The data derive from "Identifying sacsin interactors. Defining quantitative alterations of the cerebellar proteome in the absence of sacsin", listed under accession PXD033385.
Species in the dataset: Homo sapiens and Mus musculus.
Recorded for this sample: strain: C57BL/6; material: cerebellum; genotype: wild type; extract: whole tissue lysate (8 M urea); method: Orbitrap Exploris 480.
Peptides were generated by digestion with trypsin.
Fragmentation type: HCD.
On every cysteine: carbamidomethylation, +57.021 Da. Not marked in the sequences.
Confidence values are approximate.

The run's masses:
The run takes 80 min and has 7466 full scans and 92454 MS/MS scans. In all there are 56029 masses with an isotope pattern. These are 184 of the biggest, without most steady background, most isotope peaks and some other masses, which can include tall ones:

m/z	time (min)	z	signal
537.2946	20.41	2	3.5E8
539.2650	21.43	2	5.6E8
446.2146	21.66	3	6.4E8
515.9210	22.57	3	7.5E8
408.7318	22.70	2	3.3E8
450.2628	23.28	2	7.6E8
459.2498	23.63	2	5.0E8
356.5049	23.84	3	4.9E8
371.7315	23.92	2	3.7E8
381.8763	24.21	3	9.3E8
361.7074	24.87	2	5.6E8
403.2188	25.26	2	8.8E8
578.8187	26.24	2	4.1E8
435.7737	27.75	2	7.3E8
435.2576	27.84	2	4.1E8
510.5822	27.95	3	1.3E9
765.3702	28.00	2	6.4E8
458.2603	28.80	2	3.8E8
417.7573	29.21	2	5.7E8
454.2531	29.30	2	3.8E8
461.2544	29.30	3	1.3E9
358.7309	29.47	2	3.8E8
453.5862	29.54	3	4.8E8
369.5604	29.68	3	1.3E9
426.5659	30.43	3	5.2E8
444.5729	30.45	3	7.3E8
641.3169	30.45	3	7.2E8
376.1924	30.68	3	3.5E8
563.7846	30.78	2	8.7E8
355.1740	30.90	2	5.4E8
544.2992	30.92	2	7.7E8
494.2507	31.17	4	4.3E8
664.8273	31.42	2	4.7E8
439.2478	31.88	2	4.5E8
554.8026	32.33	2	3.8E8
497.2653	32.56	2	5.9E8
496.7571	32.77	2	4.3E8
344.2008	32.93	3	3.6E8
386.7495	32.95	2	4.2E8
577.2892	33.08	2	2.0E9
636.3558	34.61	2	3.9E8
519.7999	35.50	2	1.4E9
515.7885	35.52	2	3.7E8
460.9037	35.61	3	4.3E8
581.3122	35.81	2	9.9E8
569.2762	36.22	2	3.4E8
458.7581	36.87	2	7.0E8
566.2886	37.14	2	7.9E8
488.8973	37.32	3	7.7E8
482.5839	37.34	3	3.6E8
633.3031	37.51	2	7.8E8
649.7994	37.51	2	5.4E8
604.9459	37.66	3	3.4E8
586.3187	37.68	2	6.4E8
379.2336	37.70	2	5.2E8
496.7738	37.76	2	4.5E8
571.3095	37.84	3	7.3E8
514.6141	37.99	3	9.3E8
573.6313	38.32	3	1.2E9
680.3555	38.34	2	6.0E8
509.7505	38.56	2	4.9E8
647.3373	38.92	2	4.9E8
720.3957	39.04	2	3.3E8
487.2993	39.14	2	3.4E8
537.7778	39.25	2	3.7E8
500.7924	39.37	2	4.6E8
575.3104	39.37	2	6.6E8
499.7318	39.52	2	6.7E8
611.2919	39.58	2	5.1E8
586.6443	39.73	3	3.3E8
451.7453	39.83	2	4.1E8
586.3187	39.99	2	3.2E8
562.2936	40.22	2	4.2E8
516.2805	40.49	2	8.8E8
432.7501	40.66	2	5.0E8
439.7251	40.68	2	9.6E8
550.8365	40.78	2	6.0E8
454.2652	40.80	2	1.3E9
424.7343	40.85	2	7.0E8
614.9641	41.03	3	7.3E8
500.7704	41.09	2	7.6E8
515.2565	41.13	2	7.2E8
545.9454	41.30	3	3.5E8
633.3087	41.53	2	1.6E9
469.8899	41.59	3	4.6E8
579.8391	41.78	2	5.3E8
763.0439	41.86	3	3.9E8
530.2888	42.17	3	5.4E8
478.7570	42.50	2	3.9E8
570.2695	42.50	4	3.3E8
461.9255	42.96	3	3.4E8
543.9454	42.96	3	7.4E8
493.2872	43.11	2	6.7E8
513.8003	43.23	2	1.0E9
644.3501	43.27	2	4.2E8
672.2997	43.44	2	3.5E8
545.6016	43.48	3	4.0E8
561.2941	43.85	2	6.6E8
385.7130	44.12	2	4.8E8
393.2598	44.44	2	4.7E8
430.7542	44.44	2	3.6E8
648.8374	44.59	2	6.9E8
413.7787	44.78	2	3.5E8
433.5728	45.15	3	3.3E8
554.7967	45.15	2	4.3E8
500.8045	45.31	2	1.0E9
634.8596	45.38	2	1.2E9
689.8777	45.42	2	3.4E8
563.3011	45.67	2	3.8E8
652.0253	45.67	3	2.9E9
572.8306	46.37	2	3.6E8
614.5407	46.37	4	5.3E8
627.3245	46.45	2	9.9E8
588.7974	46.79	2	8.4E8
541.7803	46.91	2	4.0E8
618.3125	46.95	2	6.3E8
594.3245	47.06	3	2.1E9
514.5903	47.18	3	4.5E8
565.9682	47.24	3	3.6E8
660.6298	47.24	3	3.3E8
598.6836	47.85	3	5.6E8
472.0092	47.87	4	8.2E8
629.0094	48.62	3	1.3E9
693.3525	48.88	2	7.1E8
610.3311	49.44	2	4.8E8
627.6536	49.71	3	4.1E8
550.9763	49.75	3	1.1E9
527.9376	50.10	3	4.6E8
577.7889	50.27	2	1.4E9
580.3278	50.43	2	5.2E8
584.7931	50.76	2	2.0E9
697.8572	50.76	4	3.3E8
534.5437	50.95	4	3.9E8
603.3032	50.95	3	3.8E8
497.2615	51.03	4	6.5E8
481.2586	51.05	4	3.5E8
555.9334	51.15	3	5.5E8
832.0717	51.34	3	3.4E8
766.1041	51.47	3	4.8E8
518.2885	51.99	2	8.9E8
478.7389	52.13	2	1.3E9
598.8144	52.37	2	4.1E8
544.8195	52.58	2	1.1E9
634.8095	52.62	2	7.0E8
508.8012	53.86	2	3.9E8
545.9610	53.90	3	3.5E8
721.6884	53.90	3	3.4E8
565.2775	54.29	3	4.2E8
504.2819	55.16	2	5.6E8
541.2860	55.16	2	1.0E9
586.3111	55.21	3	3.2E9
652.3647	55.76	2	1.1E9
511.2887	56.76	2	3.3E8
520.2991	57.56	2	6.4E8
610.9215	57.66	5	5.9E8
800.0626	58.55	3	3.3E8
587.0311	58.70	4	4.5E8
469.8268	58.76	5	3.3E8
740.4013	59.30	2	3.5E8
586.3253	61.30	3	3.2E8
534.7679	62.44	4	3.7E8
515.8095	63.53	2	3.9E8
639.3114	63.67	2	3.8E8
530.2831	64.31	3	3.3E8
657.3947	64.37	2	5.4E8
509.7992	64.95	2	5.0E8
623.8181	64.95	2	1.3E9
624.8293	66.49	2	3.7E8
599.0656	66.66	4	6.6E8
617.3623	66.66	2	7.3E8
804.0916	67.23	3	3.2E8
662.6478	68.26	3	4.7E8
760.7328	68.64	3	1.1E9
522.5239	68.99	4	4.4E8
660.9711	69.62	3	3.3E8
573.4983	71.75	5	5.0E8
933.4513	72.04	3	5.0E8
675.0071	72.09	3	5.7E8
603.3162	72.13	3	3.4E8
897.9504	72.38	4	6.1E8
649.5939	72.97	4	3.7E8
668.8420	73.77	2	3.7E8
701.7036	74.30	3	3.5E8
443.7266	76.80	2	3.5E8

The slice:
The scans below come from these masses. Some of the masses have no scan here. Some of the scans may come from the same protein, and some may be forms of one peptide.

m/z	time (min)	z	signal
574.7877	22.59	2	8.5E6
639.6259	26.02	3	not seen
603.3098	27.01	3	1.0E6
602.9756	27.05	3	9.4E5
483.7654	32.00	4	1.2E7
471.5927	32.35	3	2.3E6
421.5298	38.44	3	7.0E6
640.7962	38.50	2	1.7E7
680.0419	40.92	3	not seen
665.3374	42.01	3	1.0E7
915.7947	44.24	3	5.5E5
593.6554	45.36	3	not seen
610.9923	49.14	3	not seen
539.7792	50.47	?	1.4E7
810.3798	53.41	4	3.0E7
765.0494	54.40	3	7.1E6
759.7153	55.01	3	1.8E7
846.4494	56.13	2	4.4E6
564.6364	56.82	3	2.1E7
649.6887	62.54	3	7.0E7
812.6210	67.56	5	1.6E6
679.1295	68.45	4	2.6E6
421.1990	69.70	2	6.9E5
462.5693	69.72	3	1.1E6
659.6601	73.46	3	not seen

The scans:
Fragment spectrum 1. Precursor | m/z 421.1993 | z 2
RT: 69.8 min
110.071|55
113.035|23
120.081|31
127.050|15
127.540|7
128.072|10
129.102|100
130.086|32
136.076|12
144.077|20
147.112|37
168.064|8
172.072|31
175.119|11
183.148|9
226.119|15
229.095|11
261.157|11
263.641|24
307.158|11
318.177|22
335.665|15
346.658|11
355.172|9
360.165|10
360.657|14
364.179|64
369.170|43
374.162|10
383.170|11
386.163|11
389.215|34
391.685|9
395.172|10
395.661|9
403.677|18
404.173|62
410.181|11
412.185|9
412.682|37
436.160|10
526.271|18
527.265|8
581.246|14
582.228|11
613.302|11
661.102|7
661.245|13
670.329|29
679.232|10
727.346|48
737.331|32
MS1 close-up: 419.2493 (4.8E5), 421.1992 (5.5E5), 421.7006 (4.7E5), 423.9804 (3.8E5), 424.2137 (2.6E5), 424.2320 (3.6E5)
Call: NGGSHAGNK, probability 99%
Peak labels: H immonium 110.071 | y1-H2O 129.102 | y1-NH3 130.086 | a2 144.077 | y1 147.112 | b2 172.072 | b3 229.095 | y2 261.157 | y5(2+) 263.641 | y6(2+) 307.158 | y3 318.177 | y7(2+) 335.665 | y8-H2O(2+) 355.172 | y8(2+) 364.179 | y4 389.215 | precursor-NH3(2+) 412.682 | b5-NH3 436.160 | y5 526.271 | b7 581.246 | y6 613.302 | y7 670.329 | y8 727.346

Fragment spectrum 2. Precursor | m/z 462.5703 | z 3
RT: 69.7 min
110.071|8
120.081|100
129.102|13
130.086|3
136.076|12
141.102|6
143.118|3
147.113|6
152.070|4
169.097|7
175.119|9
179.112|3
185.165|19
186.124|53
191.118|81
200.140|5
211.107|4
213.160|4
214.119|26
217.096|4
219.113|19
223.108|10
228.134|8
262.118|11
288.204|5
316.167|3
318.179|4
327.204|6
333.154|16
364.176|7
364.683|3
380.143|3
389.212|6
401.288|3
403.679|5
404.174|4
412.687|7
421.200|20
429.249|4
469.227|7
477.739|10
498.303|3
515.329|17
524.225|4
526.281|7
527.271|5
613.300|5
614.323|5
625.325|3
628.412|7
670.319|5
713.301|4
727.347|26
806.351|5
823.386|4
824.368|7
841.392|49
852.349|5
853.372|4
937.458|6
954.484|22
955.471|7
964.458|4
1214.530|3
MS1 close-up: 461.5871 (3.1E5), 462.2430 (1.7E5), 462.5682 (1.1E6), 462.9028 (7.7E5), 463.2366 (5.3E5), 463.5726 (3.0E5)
Compared with scan 1, this peptide measures about 544.31 Da heavier. The two peak together, so the shorter may have broken off the longer in the ion source. Shared peaks include scan 1's y1, y3, y4, y5, y6, y7, y8 and y8(2+).
Call: AFNVINGGSHAGNK, probability 99%
Peak labels: H immonium 110.071 | F immonium 120.081 | y1-H2O 129.102 | y1-NH3 130.086 | y1 147.113 | internal VI-CO 185.165 | internal NV-CO 186.124 | a2 191.118 | internal IN-CO 200.140 | internal VI 213.160 | internal NV 214.119 | b2 219.113 | internal IN 228.134 | internal FN 262.118 | y3 318.179 | internal NVI 327.204 | b3 333.154 | y8(2+) 364.176 | y4 389.212 | y9-NH3(2+) 412.687 | y9(2+) 421.200 | y10-NH3(2+) 469.227 | y10(2+) 477.739 | y5 526.281 | y11(2+) 527.271 | y6 613.300 | y7 670.319 | y8 727.347 | y9-H2O 823.386 | y9-NH3 824.368 | y9 841.392 | y10-NH3 937.458 | y10 954.484

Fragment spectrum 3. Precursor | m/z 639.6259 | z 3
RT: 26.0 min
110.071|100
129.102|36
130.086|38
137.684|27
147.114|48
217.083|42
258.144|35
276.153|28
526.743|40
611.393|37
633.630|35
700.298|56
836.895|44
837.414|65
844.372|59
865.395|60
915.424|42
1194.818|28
Call: DESVARADAHSMELEEK, probability 90%
Peak labels: H immonium 110.071 | y1-H2O 129.102 | y1-NH3 130.086 | y1 147.114 | a2 217.083 | y2-H2O 258.144 | y2 276.153 | b10(2+) 526.743 | precursor-H2O(3+) 633.630 | b13(2+) 700.298 | y15(2+) 836.895 | b8 844.372 | y7 865.395 | b9 915.424

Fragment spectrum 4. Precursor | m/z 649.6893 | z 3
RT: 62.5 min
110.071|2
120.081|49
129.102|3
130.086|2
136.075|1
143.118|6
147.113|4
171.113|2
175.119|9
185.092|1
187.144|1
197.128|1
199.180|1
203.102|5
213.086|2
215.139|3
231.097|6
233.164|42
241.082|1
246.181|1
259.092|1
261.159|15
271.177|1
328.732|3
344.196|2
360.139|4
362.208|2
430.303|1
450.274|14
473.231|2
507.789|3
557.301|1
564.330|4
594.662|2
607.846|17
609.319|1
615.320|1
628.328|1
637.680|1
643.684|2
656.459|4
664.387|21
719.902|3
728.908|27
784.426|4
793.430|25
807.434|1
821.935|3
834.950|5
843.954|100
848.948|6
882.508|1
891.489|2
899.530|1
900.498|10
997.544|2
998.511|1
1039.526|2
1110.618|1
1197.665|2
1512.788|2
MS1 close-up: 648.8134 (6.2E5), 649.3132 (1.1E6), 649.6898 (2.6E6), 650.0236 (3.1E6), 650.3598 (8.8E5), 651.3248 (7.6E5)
Call: FLTEELSLDQDRIVIR, probability 99%
Peak labels: F immonium 120.081 | y1 175.119 | internal LT-CO 187.144 | internal LT-H2O 197.128 | internal TE-CO 203.102 | internal TE-H2O 213.086 | internal LT 215.139 | internal TE 231.097 | a2 233.164 | internal EE-H2O 241.082 | internal EE 259.092 | b2 261.159 | y2-NH3 271.177 | y5(2+) 328.732 | b3-H2O 344.196 | internal TEE 360.139 | b3 362.208 | y7(2+) 450.274 | y8(2+) 507.789 | y9(2+) 564.330 | y10(2+) 607.846 | precursor-H2O(3+) 643.684 | y5 656.459 | y11(2+) 664.387 | y12-H2O(2+) 719.902 | y12(2+) 728.908 | y13-H2O(2+) 784.426 | y13(2+) 793.430 | y14-H2O(2+) 834.950 | y14(2+) 843.954 | y7-NH3 882.508 | y15-H2O(2+) 891.489 | y15(2+) 900.498 | y8-NH3 997.544 | y9-NH3 1110.618 | y10-NH3 1197.665

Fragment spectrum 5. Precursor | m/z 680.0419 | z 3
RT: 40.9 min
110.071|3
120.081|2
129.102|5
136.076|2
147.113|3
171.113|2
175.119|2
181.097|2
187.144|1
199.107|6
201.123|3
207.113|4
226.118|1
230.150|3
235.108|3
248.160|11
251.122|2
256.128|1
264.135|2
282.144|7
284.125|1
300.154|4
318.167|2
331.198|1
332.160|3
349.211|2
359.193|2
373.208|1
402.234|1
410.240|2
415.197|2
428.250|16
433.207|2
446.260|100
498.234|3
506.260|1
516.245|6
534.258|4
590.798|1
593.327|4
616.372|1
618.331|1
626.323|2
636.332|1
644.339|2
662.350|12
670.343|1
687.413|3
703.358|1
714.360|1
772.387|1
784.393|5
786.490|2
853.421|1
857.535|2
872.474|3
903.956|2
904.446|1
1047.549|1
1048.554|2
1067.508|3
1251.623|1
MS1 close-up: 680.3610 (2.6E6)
Call: LRDGNLDPGELAVAAAAQKK as its M+1 isotope, probability 90%
Peak labels: y1-H2O 129.102 | y1 147.113 | b10(2+) 534.258 | b11(2+) 590.798 | y6 616.372 | b12(2+) 626.323 | y7 687.413 | b7 784.393 | y8 786.490 | y9 857.535 | b10 1067.508 | b12 1251.623

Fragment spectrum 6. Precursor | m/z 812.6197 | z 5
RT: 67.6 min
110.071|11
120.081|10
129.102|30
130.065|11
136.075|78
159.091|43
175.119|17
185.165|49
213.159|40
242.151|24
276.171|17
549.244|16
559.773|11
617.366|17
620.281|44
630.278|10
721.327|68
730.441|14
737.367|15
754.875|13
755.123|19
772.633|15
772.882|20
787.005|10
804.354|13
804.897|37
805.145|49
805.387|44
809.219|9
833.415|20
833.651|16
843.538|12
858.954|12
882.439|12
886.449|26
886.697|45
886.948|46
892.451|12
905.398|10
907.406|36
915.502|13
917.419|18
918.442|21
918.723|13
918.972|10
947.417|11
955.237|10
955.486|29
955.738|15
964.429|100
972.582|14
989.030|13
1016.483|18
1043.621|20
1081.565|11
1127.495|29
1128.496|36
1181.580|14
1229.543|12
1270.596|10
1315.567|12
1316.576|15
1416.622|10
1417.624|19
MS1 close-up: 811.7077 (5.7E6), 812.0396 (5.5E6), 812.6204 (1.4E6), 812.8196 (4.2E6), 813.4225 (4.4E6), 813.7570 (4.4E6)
Call: IQFKPDDGTTPDRIAQITGPPDRCQHAAEIITDLLR, probability 90%
Peak labels: H immonium 110.071 | F immonium 120.081 | y1 175.119 | b2 242.151 | y5 617.366 | y6 730.441 | precursor-NH3(5+) 809.219 | y7 843.538 | b16(2+) 892.451 | y24(3+) 915.502 | y8 972.582 | y9 1043.621 | y32(3+) 1181.580
Probable co-eluting peptide: LVSSPCCIVTSTYGWTANMER/3 at m/z 811.37, with b2 213.159 | y4 549.244 | y8 964.429 | y9 1127.495 | y12 1416.622

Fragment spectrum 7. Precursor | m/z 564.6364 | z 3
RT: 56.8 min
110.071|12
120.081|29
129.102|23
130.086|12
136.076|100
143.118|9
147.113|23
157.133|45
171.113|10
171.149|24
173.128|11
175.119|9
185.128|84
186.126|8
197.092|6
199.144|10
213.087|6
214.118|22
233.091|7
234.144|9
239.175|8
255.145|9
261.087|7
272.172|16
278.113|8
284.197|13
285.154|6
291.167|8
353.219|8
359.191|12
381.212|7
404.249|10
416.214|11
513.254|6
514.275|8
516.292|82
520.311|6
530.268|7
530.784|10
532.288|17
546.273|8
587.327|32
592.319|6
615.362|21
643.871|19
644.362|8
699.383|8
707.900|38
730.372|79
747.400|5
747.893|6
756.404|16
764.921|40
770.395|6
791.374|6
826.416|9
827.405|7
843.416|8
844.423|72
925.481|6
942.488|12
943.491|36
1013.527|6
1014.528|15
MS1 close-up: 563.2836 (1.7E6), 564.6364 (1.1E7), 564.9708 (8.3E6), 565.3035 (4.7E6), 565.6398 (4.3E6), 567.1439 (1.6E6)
Call: YNQLLRIEEELGSK, probability 50%; or YNQILRIEEELGSK, probability 50%
The I/L forms fit the peaks equally well.
Peak labels for the first candidate: y1-H2O 129.102 | y1-NH3 130.086 | Y immonium 136.076 | y1 147.113 | y2 234.144 | b2-NH3 261.087 | b2 278.113 | y3 291.167 | y4 404.249 | y9(2+) 530.784 | y10(2+) 587.327 | y11(2+) 643.871 | y12-NH3(2+) 699.383 | y12(2+) 707.900 | y13-NH3(2+) 756.404 | y13(2+) 764.921 | y7 791.374

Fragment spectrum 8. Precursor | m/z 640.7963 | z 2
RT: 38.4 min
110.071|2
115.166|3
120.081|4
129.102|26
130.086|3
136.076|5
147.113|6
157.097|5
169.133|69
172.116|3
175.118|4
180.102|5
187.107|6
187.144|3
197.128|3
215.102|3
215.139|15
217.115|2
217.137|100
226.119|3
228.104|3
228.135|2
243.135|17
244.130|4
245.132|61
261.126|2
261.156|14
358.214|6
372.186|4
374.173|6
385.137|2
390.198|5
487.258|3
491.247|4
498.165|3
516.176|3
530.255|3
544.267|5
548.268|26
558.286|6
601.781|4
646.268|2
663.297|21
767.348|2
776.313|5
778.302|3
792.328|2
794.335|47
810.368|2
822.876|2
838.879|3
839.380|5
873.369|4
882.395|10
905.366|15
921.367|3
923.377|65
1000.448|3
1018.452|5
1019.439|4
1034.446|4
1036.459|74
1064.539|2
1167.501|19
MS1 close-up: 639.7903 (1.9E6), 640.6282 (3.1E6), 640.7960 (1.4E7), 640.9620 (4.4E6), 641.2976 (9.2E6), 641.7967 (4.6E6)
Call: LMIEMDGTENK, probability 99%
Peak labels: y1-H2O 129.102 | y1-NH3 130.086 | y1 147.113 | internal IE-CO 215.139 | a2 217.137 | internal IE 243.135 | y2-NH3 244.130 | b2 245.132 | y2 261.156 | b3 358.214 | y3-H2O 372.186 | internal MIE 374.173 | y3 390.198 | b4 487.258 | y4 491.247 | y5-H2O 530.255 | y5 548.268 | y6-NH3 646.268 | y6 663.297 | y7 794.335 | y8-H2O 905.366 | y8 923.377 | y9-H2O 1018.452 | y9-NH3 1019.439 | y9 1036.459 | y10 1167.501

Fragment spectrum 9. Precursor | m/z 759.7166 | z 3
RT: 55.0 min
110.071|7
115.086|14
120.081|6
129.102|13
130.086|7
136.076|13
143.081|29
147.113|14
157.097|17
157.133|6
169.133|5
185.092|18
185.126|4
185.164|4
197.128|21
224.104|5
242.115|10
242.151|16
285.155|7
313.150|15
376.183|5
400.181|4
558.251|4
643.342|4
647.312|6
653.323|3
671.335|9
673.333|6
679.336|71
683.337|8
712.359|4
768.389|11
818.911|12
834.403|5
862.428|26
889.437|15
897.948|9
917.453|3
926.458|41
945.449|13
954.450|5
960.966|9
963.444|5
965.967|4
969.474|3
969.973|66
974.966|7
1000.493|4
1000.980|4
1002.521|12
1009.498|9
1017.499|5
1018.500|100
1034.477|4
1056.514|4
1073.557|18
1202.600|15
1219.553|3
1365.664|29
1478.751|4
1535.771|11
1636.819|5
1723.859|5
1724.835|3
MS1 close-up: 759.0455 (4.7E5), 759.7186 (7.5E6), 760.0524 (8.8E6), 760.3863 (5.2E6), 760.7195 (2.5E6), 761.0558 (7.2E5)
Call: AAVPSGASTGIYEALELRDNDK, probability 99%
Peak labels: a2 115.086 | y1-H2O 129.102 | y1-NH3 130.086 | Y immonium 136.076 | b2 143.081 | y1 147.113 | internal PS-CO 157.097 | internal VP-CO 169.133 | internal PS 185.092 | internal VP 197.128 | internal PSG-H2O 224.104 | internal PSG 242.115 | b3 242.151 | internal PSGA 313.150 | y3 376.183 | internal PSGAS 400.181 | y5 647.312 | y19(3+) 679.336 | y11(2+) 683.337 | y20(3+) 712.359 | y13(2+) 768.389 | y14(2+) 818.911 | y15(2+) 862.428 | y7 889.437 | y16(2+) 897.948 | y17-H2O(2+) 917.453 | y17(2+) 926.458 | y18-H2O(2+) 960.966 | y18(2+) 969.973 | y8 1002.521 | y19-H2O(2+) 1009.498 | y19(2+) 1018.500 | y9 1073.557 | y10 1202.600 | y11 1365.664 | y12 1478.751 | y13 1535.771 | y14 1636.819 | y15 1723.859

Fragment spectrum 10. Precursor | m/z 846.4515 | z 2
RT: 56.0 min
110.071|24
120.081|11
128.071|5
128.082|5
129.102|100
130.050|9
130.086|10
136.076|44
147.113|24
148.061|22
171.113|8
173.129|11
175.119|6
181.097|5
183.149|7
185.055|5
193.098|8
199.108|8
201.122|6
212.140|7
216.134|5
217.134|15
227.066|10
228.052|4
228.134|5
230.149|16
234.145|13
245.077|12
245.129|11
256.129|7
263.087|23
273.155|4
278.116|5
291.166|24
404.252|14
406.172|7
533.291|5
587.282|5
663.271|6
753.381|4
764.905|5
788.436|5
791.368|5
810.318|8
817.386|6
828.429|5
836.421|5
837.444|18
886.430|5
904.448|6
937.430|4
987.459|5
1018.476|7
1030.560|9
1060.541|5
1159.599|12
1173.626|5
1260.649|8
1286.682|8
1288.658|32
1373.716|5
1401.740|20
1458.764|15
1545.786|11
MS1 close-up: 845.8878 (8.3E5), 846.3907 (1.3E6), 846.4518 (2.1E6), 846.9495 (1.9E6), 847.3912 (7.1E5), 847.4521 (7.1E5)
Call: YNQLLRIEEELGSK, probability 50%; or YNQILRIEEELGSK, probability 50%
The I/L forms fit the peaks equally well.
Peak labels for the first candidate: y1-H2O 129.102 | y1-NH3 130.086 | Y immonium 136.076 | y1 147.113 | internal LG 171.113 | y2-H2O 216.134 | y2 234.145 | y3-H2O 273.155 | b2 278.116 | y3 291.166 | y4 404.252 | b3 406.172 | y5 533.291 | y13(2+) 764.905 | b6 788.436 | y7 791.368 | precursor-H2O(2+) 837.444 | y8 904.448 | b8 1030.560 | b9 1159.599 | y10 1173.626 | a10 1260.649 | b10 1288.658 | b11 1401.740 | b12 1458.764 | b13 1545.786

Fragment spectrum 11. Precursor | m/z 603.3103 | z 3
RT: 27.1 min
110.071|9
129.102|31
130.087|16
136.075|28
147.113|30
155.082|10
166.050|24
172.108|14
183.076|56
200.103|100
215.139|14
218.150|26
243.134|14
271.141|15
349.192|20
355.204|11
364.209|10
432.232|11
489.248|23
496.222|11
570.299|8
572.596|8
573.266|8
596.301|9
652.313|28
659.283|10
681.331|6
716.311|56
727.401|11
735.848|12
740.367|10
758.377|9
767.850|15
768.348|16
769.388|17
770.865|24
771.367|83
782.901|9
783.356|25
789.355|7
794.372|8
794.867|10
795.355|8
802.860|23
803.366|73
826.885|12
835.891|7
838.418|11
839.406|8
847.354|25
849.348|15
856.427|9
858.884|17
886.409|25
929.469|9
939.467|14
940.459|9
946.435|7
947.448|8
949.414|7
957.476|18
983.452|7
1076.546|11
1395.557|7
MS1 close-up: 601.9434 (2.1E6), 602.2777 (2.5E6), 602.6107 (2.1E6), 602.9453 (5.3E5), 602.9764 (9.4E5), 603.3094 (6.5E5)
Call: IELQRSPPPNADPNMK as its M+1 isotope, probability 90%
Peak labels: y1-H2O 129.102 | y1-NH3 130.087 | y1 147.113 | a2 215.139 | b2 243.134 | b6-H2O(2+) 355.204 | b6(2+) 364.209 | y4 489.248 | b6 727.401 | y14(2+) 782.901 | y7 789.355 | y15-H2O(2+) 838.418 | y8 886.409 | y9 983.452

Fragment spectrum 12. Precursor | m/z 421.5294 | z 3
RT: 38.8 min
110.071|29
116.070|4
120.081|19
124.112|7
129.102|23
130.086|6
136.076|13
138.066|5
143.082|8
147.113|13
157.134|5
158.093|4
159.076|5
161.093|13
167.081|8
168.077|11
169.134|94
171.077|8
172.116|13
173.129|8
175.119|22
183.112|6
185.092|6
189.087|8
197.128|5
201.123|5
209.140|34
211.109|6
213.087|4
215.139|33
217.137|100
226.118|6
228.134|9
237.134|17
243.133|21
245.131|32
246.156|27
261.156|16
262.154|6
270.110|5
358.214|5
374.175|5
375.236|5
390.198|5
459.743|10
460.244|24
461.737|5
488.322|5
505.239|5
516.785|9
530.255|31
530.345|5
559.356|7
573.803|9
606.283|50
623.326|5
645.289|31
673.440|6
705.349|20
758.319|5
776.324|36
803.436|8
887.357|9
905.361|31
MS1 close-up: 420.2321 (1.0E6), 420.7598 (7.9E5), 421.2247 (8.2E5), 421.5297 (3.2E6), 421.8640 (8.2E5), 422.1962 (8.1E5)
Compared with scan 8, the neutral mass is about 18.01 Da lighter. Shared peaks include that scan's b2, b3, y1, y2 and y3. Shifted by that mass: that scan's y5 to 530.255, y6 to 645.289, y7 to 776.324, y8 to 905.361.
Call: LMIEMDGT(-h2o)ENK, probability 80%; or another sequence or form, probability 20%
Peak labels: y1-H2O 129.102 | y1-NH3 130.086 | y1 147.113 | a2 217.137 | b2 245.131 | y2 261.156 | internal GT(-h2o)E 270.110 | b3 358.214 | internal MIE 374.175 | y3 390.198 | y5 530.255 | y6 645.289 | y7-H2O 758.319 | y7 776.324 | y8-H2O 887.357 | y8 905.361

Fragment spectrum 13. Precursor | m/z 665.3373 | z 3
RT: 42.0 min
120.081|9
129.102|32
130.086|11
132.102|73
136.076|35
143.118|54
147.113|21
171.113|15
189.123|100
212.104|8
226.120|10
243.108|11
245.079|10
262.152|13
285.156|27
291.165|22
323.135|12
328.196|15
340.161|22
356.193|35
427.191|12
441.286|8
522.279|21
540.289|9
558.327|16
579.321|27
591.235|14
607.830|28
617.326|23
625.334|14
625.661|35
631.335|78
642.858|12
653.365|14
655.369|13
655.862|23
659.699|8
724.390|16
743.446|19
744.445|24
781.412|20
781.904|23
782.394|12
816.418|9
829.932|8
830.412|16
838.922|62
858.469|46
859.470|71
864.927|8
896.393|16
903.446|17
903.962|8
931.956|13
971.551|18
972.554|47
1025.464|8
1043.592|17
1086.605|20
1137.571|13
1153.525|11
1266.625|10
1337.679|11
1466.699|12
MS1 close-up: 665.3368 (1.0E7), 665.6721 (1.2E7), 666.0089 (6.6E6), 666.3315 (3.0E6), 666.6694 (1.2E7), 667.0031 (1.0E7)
Call: NPQSILKPHAPTYNDEGL, probability 99%
Peak labels: y1 132.102 | Y immonium 136.076 | y2-H2O 171.113 | y2 189.123 | b2 212.104 | b3-NH3 323.135 | b3 340.161 | b4 427.191 | b12(2+) 642.858 | b6 653.365 | b13(2+) 724.390 | b14(2+) 781.412 | b15-NH3(2+) 830.412 | b15(2+) 838.922 | b16(2+) 903.446 | b17(2+) 931.956 | b10 1086.605

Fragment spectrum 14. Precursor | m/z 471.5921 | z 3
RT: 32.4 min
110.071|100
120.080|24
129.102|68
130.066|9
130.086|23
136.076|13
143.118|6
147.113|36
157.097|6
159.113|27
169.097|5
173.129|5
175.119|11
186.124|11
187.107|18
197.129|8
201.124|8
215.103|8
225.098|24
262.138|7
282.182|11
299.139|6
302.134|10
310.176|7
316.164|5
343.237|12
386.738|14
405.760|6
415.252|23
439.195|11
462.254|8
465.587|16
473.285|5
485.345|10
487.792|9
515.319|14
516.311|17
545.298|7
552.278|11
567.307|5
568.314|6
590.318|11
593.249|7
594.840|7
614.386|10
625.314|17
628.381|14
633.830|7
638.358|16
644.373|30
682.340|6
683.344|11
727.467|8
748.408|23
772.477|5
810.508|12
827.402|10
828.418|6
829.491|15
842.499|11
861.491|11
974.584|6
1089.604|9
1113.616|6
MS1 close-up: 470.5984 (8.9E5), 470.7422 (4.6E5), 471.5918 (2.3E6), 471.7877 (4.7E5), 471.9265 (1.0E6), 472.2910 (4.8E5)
Call: HSVDLIGRPFGSK, probability 99%
Peak labels: H immonium 110.071 | F immonium 120.080 | y1-H2O 129.102 | y1-NH3 130.086 | y1 147.113 | internal SV-CO 159.113 | internal SV-H2O 169.097 | internal SV 187.107 | internal VD 215.103 | b2 225.098 | internal SVD 302.134 | b4 439.195 | precursor-H2O(3+) 465.587 | y9(2+) 487.792 | y10(2+) 545.298 | b5 552.278 | b11(2+) 590.318 | y11(2+) 594.840 | b12-NH3(2+) 625.314 | b12(2+) 633.830 | y12(2+) 638.358 | y7 748.408 | y8 861.491 | y9 974.584 | y10 1089.604

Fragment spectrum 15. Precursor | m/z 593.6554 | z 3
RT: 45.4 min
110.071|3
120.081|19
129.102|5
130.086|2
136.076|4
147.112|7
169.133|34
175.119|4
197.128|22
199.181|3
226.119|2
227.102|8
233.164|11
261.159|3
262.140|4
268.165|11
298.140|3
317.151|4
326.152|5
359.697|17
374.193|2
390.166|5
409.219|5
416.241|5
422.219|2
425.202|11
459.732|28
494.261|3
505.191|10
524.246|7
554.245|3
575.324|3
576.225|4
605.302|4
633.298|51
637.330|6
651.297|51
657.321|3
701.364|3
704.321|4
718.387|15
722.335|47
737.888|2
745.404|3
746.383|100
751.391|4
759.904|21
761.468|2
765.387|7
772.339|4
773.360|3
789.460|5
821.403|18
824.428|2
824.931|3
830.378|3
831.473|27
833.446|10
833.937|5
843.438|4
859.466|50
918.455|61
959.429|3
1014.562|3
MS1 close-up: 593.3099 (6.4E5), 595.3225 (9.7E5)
Call: LFTIRGTPQQIDYAR, probability 90%
Peak labels: F immonium 120.081 | Y immonium 136.076 | y1 175.119 | a2 233.164 | b2 261.159 | y6-H2O(2+) 374.193 | y3 409.219 | y4 524.246 | y5 637.330 | y13-NH3(2+) 751.391 | y13(2+) 759.904 | a7 761.468 | y6 765.387 | b7 789.460 | y14-H2O(2+) 824.428 | y14-NH3(2+) 824.931 | y14(2+) 833.446 | b9 1014.562
Probable co-eluting peptide: FAREEIIPVAPEYDK/3 at m/z 592.98, with y1 147.112 | y2 262.140 | y3 425.202 | y4 554.245 | b5 633.298 | y5 651.297 | y6 722.335 | b6 746.383 | y7 821.403 | b7 859.466 | y8 918.455

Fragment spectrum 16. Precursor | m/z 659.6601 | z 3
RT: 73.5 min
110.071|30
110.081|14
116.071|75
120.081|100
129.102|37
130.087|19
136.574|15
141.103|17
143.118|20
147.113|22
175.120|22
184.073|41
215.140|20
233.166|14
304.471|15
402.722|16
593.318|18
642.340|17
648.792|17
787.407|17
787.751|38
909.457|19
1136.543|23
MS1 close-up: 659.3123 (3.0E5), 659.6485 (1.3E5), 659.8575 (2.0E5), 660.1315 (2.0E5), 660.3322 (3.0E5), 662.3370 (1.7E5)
Call: none found

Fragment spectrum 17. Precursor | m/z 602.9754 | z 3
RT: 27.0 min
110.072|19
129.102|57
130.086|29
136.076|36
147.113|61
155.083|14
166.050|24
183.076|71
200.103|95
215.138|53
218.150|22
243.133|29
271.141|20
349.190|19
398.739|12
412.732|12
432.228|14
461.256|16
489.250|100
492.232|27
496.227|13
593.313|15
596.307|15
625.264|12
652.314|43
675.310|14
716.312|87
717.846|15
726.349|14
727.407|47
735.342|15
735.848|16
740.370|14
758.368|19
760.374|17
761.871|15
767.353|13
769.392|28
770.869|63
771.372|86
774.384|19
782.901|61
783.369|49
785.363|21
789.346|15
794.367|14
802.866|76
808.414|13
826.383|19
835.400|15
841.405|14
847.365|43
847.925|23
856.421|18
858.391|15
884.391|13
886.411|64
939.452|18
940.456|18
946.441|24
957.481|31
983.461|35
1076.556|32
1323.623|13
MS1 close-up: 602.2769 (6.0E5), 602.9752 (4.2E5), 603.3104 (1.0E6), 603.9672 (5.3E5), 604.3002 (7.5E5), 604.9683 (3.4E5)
Call: IELQRSPPPNADPNMK, probability 99%
Peak labels: y1-H2O 129.102 | y1-NH3 130.086 | y1 147.113 | a2 215.138 | b2 243.133 | b7(2+) 412.732 | b8(2+) 461.256 | y4 489.250 | y9(2+) 492.232 | b11-H2O(2+) 593.313 | y6 675.310 | y13-NH3(2+) 717.846 | y13(2+) 726.349 | b6 727.407 | y14-NH3(2+) 774.384 | y14(2+) 782.901 | y7 789.346 | y8 886.411 | y9 983.461 | y12 1323.623

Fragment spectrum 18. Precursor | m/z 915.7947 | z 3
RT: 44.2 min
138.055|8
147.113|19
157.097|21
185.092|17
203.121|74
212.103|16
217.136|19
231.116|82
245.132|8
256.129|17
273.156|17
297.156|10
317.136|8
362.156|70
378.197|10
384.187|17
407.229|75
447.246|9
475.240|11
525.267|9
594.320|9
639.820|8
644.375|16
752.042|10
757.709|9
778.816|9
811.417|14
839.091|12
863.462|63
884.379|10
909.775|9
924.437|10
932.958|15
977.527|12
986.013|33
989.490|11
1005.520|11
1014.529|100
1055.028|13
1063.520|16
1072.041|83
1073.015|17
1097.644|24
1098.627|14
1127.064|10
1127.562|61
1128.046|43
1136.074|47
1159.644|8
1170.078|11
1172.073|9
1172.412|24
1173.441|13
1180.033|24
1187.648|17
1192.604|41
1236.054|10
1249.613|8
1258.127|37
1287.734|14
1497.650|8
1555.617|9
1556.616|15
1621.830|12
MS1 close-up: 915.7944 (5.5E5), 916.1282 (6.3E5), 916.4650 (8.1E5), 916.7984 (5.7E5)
Call: MVMIQDGPQNTGADKPLRITGDPYK, probability 90%
Peak labels: y1 147.113 | a2 203.121 | internal MI-CO 217.136 | b2 231.116 | internal MI 245.132 | b3 362.156 | y3 407.229 | a4 447.246 | b4 475.240 | y11(2+) 644.375 | y23(3+) 839.091 | y18(2+) 986.013 | y19-H2O(2+) 1005.520 | y19(2+) 1014.529 | y20-NH3(2+) 1063.520 | y20(2+) 1072.041 | y21-H2O(2+) 1127.064 | y21-NH3(2+) 1127.562 | y21(2+) 1136.074 | y10 1159.644 | b22(2+) 1170.078 | y22(2+) 1192.604 | y23-NH3(2+) 1249.613 | y23(2+) 1258.127 | y11 1287.734
Probable co-eluting peptide: SPAQPADREEEDDDPNLPIQFSGSK/3 at m/z 914.75, with b2 185.092 | b3 256.129 | y4 378.197 | b4 384.187 | y5 525.267 | y8 863.462 | y11 1187.648 | b14 1555.617

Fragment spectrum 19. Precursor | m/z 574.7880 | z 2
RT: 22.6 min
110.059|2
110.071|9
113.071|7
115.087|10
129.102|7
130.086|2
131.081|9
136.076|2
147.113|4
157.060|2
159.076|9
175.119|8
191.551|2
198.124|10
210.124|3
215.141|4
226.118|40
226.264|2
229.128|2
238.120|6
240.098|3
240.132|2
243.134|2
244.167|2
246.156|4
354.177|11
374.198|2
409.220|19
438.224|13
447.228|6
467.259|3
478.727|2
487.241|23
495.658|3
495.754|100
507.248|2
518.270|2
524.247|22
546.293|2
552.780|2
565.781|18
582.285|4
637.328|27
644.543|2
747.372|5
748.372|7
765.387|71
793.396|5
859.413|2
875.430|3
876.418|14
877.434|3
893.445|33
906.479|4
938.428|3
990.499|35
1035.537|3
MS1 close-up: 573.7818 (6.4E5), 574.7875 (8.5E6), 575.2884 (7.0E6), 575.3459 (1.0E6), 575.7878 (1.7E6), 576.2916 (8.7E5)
Relative to scan 15, this peptide measures about 630.38 Da lighter. The peaks in common include that scan's y1, y3, y4, y5 and y6. Shifted by that mass: that scan's b7 to 159.076 (b2 here).
Call: GTPQQIDYAR, probability 99%
Peak labels: a2 131.081 | Y immonium 136.076 | b2 159.076 | y1 175.119 | internal PQ-CO 198.124 | internal PQ 226.118 | y2-NH3 229.128 | b3-H2O 238.120 | y2 246.156 | internal PQQ 354.177 | y6-H2O(2+) 374.198 | y3 409.220 | y7-H2O(2+) 438.224 | y7(2+) 447.228 | internal PQQI 467.259 | y8-NH3(2+) 487.241 | y8(2+) 495.754 | y4 524.247 | precursor-H2O(2+) 565.781 | internal PQQID 582.285 | y5 637.328 | y6-H2O 747.372 | y6 765.387 | y7-H2O 875.430 | y7-NH3 876.418 | y7 893.445 | y8 990.499

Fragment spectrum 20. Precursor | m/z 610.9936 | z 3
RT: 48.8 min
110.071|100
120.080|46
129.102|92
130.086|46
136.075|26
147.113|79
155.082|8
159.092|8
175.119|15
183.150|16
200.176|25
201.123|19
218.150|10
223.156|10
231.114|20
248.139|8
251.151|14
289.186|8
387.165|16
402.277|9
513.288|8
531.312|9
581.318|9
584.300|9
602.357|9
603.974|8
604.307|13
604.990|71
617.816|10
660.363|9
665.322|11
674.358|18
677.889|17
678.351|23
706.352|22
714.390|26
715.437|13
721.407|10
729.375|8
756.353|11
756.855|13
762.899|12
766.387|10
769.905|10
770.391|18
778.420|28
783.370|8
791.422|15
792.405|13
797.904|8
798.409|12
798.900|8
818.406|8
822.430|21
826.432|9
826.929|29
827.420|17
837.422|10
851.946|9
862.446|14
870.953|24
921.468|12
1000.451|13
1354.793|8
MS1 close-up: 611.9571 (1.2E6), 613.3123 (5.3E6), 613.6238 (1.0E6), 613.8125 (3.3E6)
Call: QFQAERQEVLAELAAK, probability 99%
Peak labels: F immonium 120.080 | y1-H2O 129.102 | y1-NH3 130.086 | y1 147.113 | y2-NH3 201.123 | y2 218.150 | a2 248.139 | y3 289.186 | b3-NH3 387.165 | y4 402.277 | y5 531.312 | y6 602.357 | precursor-H2O(3+) 604.990 | b12-H2O(2+) 706.352 | y13(2+) 714.390 | y7 715.437 | b13-H2O(2+) 762.899 | y14-NH3(2+) 769.905 | y14(2+) 778.420 | b14-H2O(2+) 798.409 | b14-NH3(2+) 798.900 | y15(2+) 851.946 | b8-NH3 1000.451

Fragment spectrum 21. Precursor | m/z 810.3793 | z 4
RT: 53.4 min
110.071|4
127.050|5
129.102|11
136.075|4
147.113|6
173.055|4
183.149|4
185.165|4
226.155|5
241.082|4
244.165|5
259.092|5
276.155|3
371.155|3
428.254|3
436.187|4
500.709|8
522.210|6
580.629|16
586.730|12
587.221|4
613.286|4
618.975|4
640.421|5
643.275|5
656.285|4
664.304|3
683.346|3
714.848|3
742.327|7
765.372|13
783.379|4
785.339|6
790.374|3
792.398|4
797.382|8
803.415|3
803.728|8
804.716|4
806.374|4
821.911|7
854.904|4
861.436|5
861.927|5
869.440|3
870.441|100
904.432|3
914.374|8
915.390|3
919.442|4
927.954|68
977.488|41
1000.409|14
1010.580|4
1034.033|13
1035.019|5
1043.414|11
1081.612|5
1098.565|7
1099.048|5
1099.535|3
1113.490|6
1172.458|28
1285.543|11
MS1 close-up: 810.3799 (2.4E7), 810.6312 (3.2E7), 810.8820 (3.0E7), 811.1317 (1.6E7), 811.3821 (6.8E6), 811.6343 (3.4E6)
Call: unassigned

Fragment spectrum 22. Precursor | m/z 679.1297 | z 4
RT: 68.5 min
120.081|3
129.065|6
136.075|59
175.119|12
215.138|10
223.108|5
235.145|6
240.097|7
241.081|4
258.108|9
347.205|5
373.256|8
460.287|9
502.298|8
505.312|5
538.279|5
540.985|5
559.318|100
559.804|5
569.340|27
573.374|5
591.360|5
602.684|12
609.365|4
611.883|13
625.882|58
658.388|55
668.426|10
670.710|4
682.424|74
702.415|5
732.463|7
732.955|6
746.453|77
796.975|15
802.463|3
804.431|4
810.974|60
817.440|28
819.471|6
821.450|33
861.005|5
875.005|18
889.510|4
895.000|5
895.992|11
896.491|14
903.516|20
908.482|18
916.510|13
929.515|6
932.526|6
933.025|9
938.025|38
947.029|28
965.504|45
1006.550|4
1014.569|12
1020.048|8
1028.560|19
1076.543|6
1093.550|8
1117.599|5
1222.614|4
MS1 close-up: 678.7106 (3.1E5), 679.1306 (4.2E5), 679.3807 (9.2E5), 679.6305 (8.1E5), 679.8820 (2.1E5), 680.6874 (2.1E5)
Call: VRLLREELQLLQEQGSYVGEVVR, probability 99%
Peak labels: Y immonium 136.075 | y1 175.119 | internal QE-H2O 240.097 | internal QE 258.108 | y3 373.256 | y4 502.298 | b8(2+) 505.312 | y10-H2O(2+) 538.279 | b13(3+) 540.985 | y5 559.318 | b9(2+) 569.340 | b15(3+) 602.684 | b10(2+) 625.882 | y6 658.388 | b11(2+) 682.424 | b12(2+) 746.453 | b13-NH3(2+) 802.463 | y7-NH3 804.431 | b13(2+) 810.974 | y7 821.450 | b14(2+) 875.005 | b15-NH3(2+) 895.000 | b15(2+) 903.516 | y8 908.482 | b16-H2O(2+) 938.025 | b16(2+) 947.029 | y9 965.504 | b17-NH3(2+) 1020.048 | b17(2+) 1028.560 | y10-NH3 1076.543 | y11 1222.614
Probable co-eluting peptide: ELPRIPPENAVDEILTAR/3 at m/z 678.37, with y3 347.205 | y4 460.287 | y5 573.374 | y6 702.415 | y7 817.440 | y8 916.510 | b10 1117.599

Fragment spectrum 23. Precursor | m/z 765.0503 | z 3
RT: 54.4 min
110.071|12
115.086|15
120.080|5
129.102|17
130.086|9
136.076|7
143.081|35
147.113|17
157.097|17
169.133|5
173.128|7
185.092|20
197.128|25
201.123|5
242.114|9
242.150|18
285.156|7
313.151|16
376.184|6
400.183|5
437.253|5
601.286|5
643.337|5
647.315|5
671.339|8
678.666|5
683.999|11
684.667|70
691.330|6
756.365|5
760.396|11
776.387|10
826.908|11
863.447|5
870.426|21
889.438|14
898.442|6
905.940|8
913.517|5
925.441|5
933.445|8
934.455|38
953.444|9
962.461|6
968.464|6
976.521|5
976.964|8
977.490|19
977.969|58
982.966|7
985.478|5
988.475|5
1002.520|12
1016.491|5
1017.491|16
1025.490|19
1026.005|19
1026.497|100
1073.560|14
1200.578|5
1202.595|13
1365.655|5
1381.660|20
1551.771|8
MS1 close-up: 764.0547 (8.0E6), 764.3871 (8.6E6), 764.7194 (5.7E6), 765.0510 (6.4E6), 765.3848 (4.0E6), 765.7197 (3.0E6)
Call: unidentified

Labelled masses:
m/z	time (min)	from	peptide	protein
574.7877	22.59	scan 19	GTPQQIDYAR	Fubp1
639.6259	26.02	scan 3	DESVARADAHSMELEEK	Chgb
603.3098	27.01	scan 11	IELQRSPPPNADPNMK as its M+1 isotope	Fubp1
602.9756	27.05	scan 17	IELQRSPPPNADPNMK	Fubp1
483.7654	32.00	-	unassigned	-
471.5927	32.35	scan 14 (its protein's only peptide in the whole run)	HSVDLIGRPFGSK	Trmt61a (rests on one peptide)
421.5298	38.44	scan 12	LMIEMDGT(-h2o)ENK (uncertain)	Eno1, if the peptide is right
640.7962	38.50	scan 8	LMIEMDGTENK	Eno1
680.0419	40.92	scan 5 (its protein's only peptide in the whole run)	LRDGNLDPGELAVAAAAQKK as its M+1 isotope	Vars2 (rests on one peptide)
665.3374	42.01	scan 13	NPQSILKPHAPTYNDEGL	Uqcc1
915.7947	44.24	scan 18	MVMIQDGPQNTGADKPLRITGDPYK	Fubp1
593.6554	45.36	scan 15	LFTIRGTPQQIDYAR	Fubp1
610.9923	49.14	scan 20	QFQAERQEVLAELAAK	Gpt
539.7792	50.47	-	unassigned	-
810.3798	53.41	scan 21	unassigned	-
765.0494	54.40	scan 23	unassigned	-
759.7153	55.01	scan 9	AAVPSGASTGIYEALELRDNDK	Eno1
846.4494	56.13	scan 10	YNQLLRIEEELGSK (I or L uncertain)	Eno1
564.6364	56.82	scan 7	YNQLLRIEEELGSK (I or L uncertain)	Eno1
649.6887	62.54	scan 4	FLTEELSLDQDRIVIR	Ddt
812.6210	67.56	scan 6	IQFKPDDGTTPDRIAQITGPPDRCQHAAEIITDLLR	Fubp1
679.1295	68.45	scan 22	VRLLREELQLLQEQGSYVGEVVR	Psmc5
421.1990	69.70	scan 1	NGGSHAGNK	Eno1 (or a close relative)
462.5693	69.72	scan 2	AFNVINGGSHAGNK	Eno1 (or a close relative)
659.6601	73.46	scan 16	unassigned	-

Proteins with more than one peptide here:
- Scans 1, 2, 7, 8, 9 and 10: 5 peptides of Alpha-enolase (Eno1, P17182). These scans cover residues 33-54, 93-103, 149-162 and 407-420 of its 434 residues. 2 of the peptides could also come from a close relative. Scan 12 may belong here too.
- Scans 6, 11, 15, 17, 18 and 19: 5 peptides of Far upstream element-binding protein 1 (Fubp1, Q91WJ8). These scans cover residues 215-239, 305-340 and 406-436 of its 651 residues.